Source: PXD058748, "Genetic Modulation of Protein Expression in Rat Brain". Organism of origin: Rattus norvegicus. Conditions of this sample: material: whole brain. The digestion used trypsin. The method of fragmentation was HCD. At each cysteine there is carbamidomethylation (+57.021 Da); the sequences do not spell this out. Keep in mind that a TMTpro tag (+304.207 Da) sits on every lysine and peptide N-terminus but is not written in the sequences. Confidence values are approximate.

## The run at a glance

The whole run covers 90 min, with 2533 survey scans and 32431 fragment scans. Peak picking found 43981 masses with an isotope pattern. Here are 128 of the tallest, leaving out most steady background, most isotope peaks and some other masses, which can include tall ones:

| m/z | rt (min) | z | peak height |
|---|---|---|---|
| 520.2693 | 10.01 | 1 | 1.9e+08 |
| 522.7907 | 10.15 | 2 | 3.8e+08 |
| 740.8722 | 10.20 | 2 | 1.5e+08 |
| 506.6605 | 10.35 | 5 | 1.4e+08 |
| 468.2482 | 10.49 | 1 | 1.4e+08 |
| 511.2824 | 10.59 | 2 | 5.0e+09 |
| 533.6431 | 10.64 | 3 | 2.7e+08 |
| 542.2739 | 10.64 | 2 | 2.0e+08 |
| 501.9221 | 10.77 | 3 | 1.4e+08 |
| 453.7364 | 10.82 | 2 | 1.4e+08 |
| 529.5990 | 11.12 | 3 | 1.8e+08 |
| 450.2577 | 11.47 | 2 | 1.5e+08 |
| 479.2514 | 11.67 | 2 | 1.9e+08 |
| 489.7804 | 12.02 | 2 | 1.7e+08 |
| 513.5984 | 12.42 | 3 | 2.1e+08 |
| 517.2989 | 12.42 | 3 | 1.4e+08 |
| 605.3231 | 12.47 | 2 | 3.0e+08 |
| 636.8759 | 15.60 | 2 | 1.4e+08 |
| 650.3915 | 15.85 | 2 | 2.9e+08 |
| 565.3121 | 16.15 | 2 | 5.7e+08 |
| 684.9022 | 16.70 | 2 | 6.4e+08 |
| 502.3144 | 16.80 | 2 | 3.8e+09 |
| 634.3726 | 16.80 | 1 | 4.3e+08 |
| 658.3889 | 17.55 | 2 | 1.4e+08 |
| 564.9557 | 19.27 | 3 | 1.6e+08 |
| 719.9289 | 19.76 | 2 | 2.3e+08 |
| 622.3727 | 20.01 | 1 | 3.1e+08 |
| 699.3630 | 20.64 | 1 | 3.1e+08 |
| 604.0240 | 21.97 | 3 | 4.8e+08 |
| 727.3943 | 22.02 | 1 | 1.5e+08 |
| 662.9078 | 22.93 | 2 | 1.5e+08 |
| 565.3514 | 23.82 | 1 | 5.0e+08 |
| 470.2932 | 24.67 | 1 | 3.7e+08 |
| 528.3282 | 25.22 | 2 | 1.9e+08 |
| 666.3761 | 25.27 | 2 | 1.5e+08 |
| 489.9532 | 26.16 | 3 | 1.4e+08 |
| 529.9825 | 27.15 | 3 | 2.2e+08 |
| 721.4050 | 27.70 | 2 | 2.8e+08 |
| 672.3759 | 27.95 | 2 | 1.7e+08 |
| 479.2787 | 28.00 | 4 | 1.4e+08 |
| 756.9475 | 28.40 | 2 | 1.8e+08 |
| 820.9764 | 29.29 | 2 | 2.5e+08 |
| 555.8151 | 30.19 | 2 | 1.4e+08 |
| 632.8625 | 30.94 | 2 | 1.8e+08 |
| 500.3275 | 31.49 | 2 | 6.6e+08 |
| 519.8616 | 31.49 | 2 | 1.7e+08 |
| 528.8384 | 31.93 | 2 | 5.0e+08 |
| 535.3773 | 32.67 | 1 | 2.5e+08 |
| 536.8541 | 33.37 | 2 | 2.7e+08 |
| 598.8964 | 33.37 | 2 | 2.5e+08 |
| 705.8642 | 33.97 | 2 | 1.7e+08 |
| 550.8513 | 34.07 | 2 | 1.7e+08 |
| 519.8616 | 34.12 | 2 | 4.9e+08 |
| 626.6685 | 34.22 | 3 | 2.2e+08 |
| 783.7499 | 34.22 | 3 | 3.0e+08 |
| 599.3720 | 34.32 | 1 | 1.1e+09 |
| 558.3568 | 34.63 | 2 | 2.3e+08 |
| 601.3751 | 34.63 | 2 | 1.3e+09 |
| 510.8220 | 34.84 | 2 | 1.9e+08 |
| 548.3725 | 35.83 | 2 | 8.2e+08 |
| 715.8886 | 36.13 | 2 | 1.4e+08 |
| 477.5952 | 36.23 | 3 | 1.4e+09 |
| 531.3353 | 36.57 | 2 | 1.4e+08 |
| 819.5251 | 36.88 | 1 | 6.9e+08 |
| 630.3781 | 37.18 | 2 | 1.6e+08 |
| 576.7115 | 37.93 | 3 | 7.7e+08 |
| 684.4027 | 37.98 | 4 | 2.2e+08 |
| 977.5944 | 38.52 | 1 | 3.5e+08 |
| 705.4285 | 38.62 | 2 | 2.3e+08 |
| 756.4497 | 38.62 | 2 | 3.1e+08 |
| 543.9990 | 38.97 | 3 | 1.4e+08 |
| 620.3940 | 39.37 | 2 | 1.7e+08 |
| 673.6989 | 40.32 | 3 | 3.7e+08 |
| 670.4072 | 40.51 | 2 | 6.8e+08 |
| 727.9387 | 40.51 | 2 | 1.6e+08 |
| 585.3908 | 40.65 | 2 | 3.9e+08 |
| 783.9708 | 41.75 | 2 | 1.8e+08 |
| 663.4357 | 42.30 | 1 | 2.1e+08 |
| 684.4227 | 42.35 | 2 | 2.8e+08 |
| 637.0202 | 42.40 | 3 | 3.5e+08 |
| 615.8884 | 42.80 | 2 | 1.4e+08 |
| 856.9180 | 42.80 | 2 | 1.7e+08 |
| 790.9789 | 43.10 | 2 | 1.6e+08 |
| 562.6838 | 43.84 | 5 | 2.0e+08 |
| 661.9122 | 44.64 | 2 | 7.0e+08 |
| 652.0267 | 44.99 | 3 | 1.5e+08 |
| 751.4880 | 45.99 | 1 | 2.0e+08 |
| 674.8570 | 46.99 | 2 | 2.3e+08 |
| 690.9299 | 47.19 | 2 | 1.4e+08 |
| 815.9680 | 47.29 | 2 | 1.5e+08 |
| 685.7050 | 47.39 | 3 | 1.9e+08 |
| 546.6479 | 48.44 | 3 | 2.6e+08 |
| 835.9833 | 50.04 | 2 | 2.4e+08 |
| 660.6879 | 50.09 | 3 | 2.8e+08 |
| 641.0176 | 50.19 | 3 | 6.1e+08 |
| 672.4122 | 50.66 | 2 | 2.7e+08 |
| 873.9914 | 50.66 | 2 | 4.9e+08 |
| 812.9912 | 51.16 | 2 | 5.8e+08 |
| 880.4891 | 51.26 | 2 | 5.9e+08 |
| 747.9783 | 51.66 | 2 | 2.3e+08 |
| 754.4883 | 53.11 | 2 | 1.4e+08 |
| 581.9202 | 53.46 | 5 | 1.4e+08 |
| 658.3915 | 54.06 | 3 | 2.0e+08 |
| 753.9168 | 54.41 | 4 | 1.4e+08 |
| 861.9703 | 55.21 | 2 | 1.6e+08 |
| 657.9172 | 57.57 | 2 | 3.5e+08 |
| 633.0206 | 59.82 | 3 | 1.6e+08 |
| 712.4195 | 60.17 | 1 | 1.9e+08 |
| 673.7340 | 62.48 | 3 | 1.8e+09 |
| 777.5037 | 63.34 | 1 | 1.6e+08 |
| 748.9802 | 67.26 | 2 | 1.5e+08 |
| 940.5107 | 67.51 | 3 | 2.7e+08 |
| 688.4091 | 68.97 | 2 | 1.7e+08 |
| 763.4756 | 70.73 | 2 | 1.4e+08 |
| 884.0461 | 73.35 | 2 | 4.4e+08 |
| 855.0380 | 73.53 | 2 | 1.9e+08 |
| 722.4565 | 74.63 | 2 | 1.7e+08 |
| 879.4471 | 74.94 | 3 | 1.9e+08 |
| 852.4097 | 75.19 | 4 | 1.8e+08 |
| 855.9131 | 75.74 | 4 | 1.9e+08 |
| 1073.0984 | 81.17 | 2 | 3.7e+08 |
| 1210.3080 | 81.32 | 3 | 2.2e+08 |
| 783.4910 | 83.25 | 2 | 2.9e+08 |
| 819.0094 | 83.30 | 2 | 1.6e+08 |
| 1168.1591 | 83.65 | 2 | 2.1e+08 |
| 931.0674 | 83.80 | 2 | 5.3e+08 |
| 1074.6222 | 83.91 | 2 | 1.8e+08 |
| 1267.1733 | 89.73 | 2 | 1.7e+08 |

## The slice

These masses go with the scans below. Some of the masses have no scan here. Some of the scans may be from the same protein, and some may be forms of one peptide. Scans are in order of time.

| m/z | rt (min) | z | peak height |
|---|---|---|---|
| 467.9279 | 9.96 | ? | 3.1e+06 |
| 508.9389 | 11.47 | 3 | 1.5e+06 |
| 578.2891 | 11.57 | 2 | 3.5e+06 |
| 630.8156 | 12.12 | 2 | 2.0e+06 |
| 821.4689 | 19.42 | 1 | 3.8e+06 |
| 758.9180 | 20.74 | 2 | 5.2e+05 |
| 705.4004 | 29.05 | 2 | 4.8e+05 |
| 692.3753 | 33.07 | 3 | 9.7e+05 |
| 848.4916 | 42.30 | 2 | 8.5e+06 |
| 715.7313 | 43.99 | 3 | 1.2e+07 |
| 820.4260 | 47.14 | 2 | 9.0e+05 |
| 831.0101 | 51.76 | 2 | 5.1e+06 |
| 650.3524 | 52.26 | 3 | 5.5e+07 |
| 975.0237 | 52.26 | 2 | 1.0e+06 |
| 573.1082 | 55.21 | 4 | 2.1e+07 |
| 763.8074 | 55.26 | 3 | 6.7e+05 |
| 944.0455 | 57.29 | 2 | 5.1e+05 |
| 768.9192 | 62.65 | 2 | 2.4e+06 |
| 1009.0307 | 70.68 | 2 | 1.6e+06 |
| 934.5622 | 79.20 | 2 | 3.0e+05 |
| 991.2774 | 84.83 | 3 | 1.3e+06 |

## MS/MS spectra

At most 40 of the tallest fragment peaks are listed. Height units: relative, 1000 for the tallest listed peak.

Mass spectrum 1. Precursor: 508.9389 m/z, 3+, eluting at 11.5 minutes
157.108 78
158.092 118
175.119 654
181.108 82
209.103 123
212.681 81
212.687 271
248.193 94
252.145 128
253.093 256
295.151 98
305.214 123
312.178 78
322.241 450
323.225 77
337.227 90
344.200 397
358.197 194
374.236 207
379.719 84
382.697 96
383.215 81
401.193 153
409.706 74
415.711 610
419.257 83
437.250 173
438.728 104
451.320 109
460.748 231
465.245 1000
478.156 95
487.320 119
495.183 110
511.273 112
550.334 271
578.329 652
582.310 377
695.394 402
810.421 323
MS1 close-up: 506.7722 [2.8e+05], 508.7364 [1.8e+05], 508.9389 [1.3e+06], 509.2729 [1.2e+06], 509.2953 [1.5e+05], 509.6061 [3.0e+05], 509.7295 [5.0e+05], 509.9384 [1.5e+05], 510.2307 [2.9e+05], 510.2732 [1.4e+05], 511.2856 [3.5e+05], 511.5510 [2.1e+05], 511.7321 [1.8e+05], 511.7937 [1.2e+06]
Best hit: CLHDIAQAHR
Reliability: 99%
Ion assignments:
157.108  y1-H2O
158.092  y1-NH3
175.119  y1
181.108  int. AH-CO
209.103  int. AH
253.093  int. HD
295.151  y2-NH3
305.214  whole tag
312.178  y2
358.197  b3 2+
383.215  y3
415.711  b4 2+
437.250  a1
465.245  b1
511.273  y4
550.334  a2
578.329  b2
582.310  y5
695.394  y6
810.421  y7

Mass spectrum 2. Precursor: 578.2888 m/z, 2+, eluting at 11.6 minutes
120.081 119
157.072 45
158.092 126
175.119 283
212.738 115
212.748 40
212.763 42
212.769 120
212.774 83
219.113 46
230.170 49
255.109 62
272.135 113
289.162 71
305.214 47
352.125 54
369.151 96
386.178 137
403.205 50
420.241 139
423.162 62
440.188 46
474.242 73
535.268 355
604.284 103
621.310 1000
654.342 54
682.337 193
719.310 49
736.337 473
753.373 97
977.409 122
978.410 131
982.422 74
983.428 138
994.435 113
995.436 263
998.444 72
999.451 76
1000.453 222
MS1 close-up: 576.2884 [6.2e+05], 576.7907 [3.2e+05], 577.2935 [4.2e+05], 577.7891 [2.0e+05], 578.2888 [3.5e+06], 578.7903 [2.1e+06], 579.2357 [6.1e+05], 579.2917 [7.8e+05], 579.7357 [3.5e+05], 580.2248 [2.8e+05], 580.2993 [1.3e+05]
Best hit: DDFANNR
Reliability: 99%
Ion assignments:
120.081  immonium F
158.092  y1-NH3
175.119  y1
219.113  int. FA
272.135  y2-NH3
289.162  y2
305.214  whole tag
386.178  y3-NH3
403.205  y3
420.241  b1
474.242  y4
535.268  b2
604.284  y5-NH3
621.310  y5
654.342  a3
682.337  b3
719.310  y6-NH3
736.337  y6
753.373  b4

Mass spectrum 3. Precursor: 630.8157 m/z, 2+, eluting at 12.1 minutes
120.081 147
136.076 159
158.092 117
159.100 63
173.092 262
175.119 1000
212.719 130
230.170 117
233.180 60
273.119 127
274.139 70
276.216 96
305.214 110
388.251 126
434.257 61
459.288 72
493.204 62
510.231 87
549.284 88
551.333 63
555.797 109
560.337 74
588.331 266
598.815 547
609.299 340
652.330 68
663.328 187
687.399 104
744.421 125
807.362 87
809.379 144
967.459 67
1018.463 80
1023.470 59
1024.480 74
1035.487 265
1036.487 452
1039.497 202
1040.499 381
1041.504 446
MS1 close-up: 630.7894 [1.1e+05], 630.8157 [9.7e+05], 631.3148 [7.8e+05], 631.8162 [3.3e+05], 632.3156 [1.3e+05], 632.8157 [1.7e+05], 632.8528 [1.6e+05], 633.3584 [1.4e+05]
Best hit: M[Oxidation]AEVGYDR
Reliability: 99%
Ion assignments:
136.076  immonium Y
158.092  y1-NH3
175.119  y1
273.119  y2-NH3
305.214  whole tag
459.288  b2-CH4SO
493.204  y4-NH3
510.231  y4
588.331  b3-CH4SO
598.815  parent-CH4SO 2+
609.299  y5
652.330  b3
687.399  b4-CH4SO
744.421  b5-CH4SO
809.379  y7

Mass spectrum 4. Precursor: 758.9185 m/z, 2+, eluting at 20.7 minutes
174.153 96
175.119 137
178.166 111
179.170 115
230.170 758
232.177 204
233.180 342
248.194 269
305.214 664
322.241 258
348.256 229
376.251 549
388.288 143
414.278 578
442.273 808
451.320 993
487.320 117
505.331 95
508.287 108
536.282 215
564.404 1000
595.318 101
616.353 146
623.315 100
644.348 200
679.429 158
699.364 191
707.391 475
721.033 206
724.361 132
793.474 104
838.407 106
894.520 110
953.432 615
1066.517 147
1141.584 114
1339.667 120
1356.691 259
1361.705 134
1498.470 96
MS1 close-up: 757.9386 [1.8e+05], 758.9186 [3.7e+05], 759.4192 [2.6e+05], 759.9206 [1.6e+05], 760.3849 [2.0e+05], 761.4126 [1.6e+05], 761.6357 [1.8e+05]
Best hit: ACSTNDLK
Reliability: 99%
Ion assignments:
305.214  whole tag
348.256  a1
376.251  b1
451.320  y1
508.287  a2
536.282  b2
564.404  y2
595.318  a3
623.315  b3
679.429  y3
724.361  b4
793.474  y4
838.407  b5
894.520  y5
953.432  b6
1066.517  b7
1141.584  y7

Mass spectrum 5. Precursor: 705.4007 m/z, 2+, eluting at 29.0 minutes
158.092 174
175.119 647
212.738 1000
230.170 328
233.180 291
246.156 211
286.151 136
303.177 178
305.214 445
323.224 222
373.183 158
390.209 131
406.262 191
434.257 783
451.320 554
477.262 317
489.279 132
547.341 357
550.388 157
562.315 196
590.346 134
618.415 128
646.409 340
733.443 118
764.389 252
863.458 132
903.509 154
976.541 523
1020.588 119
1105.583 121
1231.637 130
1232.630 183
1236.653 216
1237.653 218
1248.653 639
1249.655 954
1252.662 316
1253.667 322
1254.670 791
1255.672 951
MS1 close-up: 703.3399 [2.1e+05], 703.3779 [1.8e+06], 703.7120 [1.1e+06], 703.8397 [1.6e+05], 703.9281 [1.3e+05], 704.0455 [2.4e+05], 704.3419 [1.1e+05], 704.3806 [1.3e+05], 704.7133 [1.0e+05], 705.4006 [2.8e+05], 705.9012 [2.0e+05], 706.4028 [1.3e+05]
Best hit: ELVSSTVSGAR
Reliability: 99%
Ion assignments:
158.092  y1-NH3
175.119  y1
246.156  y2
286.151  y3-NH3
303.177  y3
305.214  whole tag
373.183  y4-NH3
390.209  y4
406.262  a1
434.257  b1
489.279  y5
547.341  b2
618.415  a3
646.409  b3
733.443  b4
764.389  y8
863.458  y9
903.509  b6-H2O
976.541  y10
1020.588  b7

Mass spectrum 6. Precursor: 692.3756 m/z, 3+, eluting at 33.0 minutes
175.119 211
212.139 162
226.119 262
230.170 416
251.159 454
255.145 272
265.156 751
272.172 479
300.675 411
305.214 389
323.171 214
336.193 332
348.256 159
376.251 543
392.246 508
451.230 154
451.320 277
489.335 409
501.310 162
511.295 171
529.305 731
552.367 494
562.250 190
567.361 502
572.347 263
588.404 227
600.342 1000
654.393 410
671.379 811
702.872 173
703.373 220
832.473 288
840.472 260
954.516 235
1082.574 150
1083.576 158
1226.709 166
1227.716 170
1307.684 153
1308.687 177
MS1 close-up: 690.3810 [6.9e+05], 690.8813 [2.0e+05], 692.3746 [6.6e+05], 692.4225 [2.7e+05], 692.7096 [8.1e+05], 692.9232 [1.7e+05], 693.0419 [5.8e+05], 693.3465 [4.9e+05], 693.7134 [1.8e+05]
Best hit: SHAAPPQQNWSPVVPR
Reliability: 99%
Ion assignments:
175.119  y1
226.119  int. PQ
255.145  y2-NH3
265.156  b2 2+
272.172  y2
300.675  b3 2+
305.214  whole tag
323.171  int. PPQ
336.193  b4 2+
392.246  b1
451.230  int. PPQQ
501.310  a2
511.295  b2-H2O
529.305  b2
567.361  y5
572.347  a3
600.342  b3
654.393  y6
671.379  b4
702.872  y12 2+
703.373  y12 2+ iso1
840.472  y7
954.516  y8
1082.574  y9
1083.576  y9 iso1
1307.684  y11
1308.687  y11 iso1

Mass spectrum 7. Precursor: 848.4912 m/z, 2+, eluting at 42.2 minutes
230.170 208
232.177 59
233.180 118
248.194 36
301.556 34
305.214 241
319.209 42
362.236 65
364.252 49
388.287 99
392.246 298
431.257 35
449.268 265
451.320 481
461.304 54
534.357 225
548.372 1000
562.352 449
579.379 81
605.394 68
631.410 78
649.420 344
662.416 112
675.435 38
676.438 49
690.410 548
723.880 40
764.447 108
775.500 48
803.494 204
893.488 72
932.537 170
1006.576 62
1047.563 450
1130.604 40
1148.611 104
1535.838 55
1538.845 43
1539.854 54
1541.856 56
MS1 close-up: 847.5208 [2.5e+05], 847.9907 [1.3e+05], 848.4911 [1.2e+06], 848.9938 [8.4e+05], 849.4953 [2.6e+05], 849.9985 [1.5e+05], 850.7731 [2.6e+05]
Best hit: SGLQLEDTPK
Reliability: 99%
Ion assignments:
305.214  whole tag
364.252  a1
392.246  b1
431.257  b2-H2O
449.268  b2
451.320  y1
534.357  a3
548.372  y2
562.352  b3
631.410  y3-H2O
649.420  y3
662.416  a4
690.410  b4
764.447  y4
775.500  a5
803.494  b5
893.488  y5
932.537  b6
1006.576  y6
1047.563  b7
1130.604  b8-H2O
1148.611  b8

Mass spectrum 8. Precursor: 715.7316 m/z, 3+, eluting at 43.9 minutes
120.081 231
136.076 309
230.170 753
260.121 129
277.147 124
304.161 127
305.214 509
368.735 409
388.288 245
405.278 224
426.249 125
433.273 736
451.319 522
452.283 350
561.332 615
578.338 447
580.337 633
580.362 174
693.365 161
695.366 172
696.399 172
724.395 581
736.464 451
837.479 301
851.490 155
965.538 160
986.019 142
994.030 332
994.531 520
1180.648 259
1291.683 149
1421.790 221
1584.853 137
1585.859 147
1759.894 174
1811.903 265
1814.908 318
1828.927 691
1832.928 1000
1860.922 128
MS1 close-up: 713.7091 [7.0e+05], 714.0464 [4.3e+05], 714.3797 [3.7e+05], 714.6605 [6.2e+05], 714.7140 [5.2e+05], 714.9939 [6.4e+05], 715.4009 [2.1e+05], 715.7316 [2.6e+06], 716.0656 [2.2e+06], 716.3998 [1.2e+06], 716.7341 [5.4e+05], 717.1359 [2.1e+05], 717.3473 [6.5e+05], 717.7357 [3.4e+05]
Best hit: QQYLQSIEDREK
Reliability: 99%
Ion assignments:
136.076  immonium Y
305.214  whole tag
368.735  y3 2+
405.278  a1
426.249  y4 2+
433.273  b1
451.319  y1
561.332  b2
580.362  y2
696.399  a3
724.395  b3
736.464  y3
837.479  b4
851.490  y4
965.538  b5
1180.648  y7
1291.683  y8-NH3
1421.790  y9
1584.853  y10
1585.859  y10 iso1

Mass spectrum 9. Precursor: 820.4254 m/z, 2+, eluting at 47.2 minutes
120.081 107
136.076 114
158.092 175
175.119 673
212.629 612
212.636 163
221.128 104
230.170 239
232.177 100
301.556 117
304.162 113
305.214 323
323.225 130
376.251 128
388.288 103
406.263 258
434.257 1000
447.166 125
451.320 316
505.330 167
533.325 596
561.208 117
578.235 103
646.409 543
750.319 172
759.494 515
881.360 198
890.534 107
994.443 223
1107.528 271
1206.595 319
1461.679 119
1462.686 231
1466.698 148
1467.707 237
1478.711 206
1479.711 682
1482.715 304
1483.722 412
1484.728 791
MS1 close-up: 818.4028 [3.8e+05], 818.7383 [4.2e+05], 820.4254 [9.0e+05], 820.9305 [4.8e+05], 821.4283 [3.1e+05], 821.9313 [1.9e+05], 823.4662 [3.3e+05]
Best hit: EVIIMATNCER
Reliability: 99%
Ion assignments:
158.092  y1-NH3
175.119  y1
304.162  y2
305.214  whole tag
406.263  a1
434.257  b1
447.166  y3-NH3
505.330  a2
533.325  b2
561.208  y4-NH3
578.235  y4
646.409  b3
750.319  y6
759.494  b4
881.360  y7
890.534  b5
994.443  y8
1107.528  y9
1206.595  y10

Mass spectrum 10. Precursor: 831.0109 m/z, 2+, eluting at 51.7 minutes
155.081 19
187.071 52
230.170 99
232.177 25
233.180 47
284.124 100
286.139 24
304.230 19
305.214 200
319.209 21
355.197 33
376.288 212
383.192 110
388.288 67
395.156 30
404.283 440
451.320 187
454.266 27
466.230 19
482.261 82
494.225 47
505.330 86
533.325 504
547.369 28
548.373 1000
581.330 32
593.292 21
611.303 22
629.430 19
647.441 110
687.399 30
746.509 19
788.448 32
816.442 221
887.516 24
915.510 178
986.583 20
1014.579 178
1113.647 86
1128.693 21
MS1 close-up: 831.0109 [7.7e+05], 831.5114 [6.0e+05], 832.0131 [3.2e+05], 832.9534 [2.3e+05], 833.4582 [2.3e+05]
Best hit: VEPGEVVVPK
Reliability: 99%
Ion assignments:
155.081  int. PG
187.071  int. GE
284.124  int. EPG
286.139  int. GEV
305.214  whole tag
376.288  a1
383.192  int. PGEV
404.283  b1
451.320  y1
482.261  int. PGEVV
505.330  a2
533.325  b2
548.373  y2
581.330  int. PGEVVV
629.430  y3-H2O
647.441  y3
687.399  b4
746.509  y4
788.448  a5
816.442  b5
887.516  a6
915.510  b6
986.583  a7
1014.579  b7
1113.647  b8
1128.693  y8

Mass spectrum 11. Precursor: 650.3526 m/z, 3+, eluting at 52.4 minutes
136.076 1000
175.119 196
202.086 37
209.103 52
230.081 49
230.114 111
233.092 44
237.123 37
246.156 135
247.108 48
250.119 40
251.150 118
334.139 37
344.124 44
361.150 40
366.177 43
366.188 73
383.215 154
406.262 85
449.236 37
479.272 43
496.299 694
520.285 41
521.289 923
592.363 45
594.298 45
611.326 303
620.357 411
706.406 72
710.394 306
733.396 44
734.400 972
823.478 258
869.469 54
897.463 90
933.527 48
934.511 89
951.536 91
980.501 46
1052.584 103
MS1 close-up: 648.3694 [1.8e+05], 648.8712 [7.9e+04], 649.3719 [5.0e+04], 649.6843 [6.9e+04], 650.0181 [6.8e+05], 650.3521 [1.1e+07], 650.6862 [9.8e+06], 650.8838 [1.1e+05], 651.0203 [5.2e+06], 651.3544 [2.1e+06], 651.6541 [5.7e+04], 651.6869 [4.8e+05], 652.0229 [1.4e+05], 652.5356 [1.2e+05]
Best hit: TDVNYTQLVDLHAR
Reliability: 99%
Ion assignments:
136.076  immonium Y
175.119  y1
209.103  int. HA
230.114  int. TQ
246.156  y2
251.150  int. LH
366.177  int. DLH
366.188  y3-NH3
383.215  y3
406.262  b1
479.272  y4-NH3
496.299  y4
521.289  b2
592.363  a3
594.298  y5-NH3
611.326  y5
620.357  b3
706.406  a4
710.394  y6
734.400  b4
823.478  y7
869.469  a5
897.463  b5
933.527  y8-H2O
934.511  y8-NH3
951.536  y8
980.501  b6-H2O
1052.584  y9

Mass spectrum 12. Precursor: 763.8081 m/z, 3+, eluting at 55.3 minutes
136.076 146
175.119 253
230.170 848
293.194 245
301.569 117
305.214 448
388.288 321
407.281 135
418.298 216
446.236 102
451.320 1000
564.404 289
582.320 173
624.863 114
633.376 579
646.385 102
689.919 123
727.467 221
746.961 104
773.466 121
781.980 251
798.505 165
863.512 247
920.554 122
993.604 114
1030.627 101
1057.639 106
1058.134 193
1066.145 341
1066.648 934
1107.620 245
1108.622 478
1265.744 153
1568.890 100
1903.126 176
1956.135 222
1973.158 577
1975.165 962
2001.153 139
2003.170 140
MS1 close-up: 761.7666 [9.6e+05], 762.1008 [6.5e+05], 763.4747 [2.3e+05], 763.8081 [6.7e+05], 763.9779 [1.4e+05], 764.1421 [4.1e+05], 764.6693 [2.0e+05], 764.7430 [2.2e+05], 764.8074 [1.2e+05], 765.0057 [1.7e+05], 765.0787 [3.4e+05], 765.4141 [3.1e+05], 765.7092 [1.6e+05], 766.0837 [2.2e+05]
Best hit: KGERADLIAYLK
Reliability: 99%
Ion assignments:
136.076  immonium Y
305.214  whole tag
451.320  y1
564.404  y2
624.863  b6-NH3 2+
633.376  b6 2+
689.919  b7 2+
727.467  y3
773.466  b9-NH3 2+
781.980  b9 2+
798.505  y4
863.512  b10 2+
1265.744  b6

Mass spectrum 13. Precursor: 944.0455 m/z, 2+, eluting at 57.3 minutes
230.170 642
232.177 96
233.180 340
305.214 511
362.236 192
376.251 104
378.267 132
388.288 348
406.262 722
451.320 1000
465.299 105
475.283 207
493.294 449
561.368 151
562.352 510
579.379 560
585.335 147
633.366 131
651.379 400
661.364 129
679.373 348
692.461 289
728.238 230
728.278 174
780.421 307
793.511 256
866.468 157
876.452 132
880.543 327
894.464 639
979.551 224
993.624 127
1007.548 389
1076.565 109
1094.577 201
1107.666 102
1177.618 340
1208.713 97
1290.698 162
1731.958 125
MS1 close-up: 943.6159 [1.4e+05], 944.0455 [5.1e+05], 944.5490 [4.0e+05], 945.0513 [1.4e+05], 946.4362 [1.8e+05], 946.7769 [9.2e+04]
Best hit: TSWTNLSTIQK
Reliability: 99%
Ion assignments:
305.214  whole tag
378.267  a1
406.262  b1
451.320  y1
465.299  a2
475.283  b2-H2O
493.294  b2
561.368  y2-H2O
562.352  y2-NH3
579.379  y2
651.379  a3
661.364  b3-H2O
679.373  b3
692.461  y3
780.421  b4
793.511  y4
866.468  a5
876.452  b5-H2O
880.543  y5
894.464  b5
979.551  a6
993.624  y6
1007.548  b6
1076.565  b7-H2O
1094.577  b7
1107.666  y7
1177.618  b8-H2O
1208.713  y8
1290.698  b9-H2O

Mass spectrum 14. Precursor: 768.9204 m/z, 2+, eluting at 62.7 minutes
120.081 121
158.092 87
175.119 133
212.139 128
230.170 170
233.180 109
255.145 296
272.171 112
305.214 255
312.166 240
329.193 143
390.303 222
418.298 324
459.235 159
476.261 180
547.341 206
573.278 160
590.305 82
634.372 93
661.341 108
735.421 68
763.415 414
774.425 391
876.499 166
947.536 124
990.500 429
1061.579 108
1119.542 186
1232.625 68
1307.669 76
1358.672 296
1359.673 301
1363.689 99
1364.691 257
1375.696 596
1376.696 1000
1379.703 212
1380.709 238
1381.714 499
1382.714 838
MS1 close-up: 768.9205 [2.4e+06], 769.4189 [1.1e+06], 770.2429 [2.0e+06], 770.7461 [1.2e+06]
Best hit: LESELANFGPR
Reliability: 99%
Ion assignments:
120.081  immonium F
158.092  y1-NH3
175.119  y1
255.145  y2-NH3
272.171  y2
305.214  whole tag
312.166  y3-NH3
329.193  y3
390.303  a1
418.298  b1
459.235  y4-NH3
476.261  y4
547.341  b2
573.278  y5-NH3
590.305  y5
634.372  b3
661.341  y6
735.421  a4
763.415  b4
774.425  y7
876.499  b5
947.536  b6
990.500  y9
1061.579  b7
1119.542  y10

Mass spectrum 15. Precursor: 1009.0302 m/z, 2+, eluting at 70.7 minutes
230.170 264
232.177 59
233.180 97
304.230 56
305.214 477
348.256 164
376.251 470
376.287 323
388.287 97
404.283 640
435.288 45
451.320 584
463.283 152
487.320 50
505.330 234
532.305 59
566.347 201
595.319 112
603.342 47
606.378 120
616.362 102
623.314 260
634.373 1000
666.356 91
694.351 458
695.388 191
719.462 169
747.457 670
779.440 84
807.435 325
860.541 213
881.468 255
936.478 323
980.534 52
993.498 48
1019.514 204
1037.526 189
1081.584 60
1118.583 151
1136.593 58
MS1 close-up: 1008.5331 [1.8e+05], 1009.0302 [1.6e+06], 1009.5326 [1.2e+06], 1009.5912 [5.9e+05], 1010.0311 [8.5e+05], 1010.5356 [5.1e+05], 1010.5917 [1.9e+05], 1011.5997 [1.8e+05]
Best hit: ASCALETVWEDK
Reliability: 99%
Ion assignments:
305.214  whole tag
348.256  a1
376.251  b1
435.288  a2
451.320  y1
463.283  b2
566.347  y2
595.319  a3
623.314  b3
666.356  a4
694.351  b4
695.388  y3
779.440  a5
807.435  b5
881.468  y4
936.478  b6
980.534  y5
1019.514  b7-H2O
1037.526  b7
1081.584  y6
1118.583  b8-H2O
1136.593  b8

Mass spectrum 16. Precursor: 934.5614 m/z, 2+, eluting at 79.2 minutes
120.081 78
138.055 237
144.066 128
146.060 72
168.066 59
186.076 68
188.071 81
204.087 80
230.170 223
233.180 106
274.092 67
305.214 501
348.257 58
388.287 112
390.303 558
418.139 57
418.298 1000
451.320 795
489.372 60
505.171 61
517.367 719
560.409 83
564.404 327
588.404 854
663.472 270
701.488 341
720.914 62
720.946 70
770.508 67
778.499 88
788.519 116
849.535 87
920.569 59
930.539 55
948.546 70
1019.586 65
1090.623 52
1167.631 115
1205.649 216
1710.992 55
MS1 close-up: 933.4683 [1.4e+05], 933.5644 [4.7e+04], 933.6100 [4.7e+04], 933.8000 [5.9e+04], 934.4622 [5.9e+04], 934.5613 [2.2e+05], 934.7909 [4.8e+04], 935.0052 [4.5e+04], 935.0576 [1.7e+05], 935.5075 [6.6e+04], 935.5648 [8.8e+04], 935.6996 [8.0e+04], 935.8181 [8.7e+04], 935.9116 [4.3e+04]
Best hit: IVAISCAADVLK
Reliability: 99%
Ion assignments:
305.214  whole tag
390.303  a1
418.139  int. CAAD
418.298  b1
451.320  y1
489.372  a2
517.367  b2
560.409  a3
564.404  y2
588.404  b3
663.472  y3
701.488  b4
770.508  b5-H2O
778.499  y4
788.519  b5
849.535  y5
920.569  y6
930.539  b6-H2O
948.546  b6
1019.586  b7
1090.623  b8
1167.631  y8
1205.649  b9

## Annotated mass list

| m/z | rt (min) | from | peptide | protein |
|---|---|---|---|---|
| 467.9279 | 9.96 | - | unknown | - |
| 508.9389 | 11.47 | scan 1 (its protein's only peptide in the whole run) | CLHDIAQAHR | AKT1 substrate 1 (Proline-rich) (Predicted), isoform CRA_e (A6JAT0) (rests on one peptide) |
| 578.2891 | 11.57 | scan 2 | DDFANNR | Capn7 |
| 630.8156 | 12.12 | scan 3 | M[Oxidation]AEVGYDR | Pde2a |
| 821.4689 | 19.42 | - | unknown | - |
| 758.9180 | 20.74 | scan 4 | ACSTNDLK | Parp1 |
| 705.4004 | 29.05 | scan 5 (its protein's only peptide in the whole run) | ELVSSTVSGAR | Plin3 (rests on one peptide) |
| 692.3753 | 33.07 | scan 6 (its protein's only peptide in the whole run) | SHAAPPQQNWSPVVPR | Kank4 (rests on one peptide) |
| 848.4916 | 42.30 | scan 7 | SGLQLEDTPK | Oplah |
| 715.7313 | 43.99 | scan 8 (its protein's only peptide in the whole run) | QQYLQSIEDREK | Sdhb (rests on one peptide) |
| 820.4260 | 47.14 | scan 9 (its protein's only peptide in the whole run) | EVIIMATNCER | Zpr1 (rests on one peptide) |
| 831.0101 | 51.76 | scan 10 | VEPGEVVVPK | Parp1 |
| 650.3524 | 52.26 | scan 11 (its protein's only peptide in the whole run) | TDVNYTQLVDLHAR | Gpx4 (rests on one peptide) |
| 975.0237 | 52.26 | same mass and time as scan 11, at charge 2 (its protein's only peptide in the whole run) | TDVNYTQLVDLHAR | Gpx4 (rests on one peptide) |
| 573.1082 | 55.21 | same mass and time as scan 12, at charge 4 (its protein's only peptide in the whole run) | KGERADLIAYLK | Cycs (rests on one peptide) |
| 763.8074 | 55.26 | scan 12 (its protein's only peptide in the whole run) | KGERADLIAYLK | Cycs (rests on one peptide) |
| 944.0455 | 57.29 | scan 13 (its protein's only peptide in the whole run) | TSWTNLSTIQK | Tdrkh (rests on one peptide) |
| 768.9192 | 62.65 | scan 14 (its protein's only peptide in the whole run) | LESELANFGPR | Smc1a (rests on one peptide) |
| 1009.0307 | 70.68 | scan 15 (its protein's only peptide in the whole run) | ASCALETVWEDK | Eef1d (or a close relative) (rests on one peptide) |
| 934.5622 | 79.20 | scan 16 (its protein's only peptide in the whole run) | IVAISCAADVLK | Ecpas (rests on one peptide) |
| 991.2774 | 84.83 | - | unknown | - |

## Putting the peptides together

- Scans 4 and 10: 2 peptides of Poly [ADP-ribose] polymerase 1 (Parp1, P27008). These scans cover residues 256-263 and 488-497 of its 1014 residues.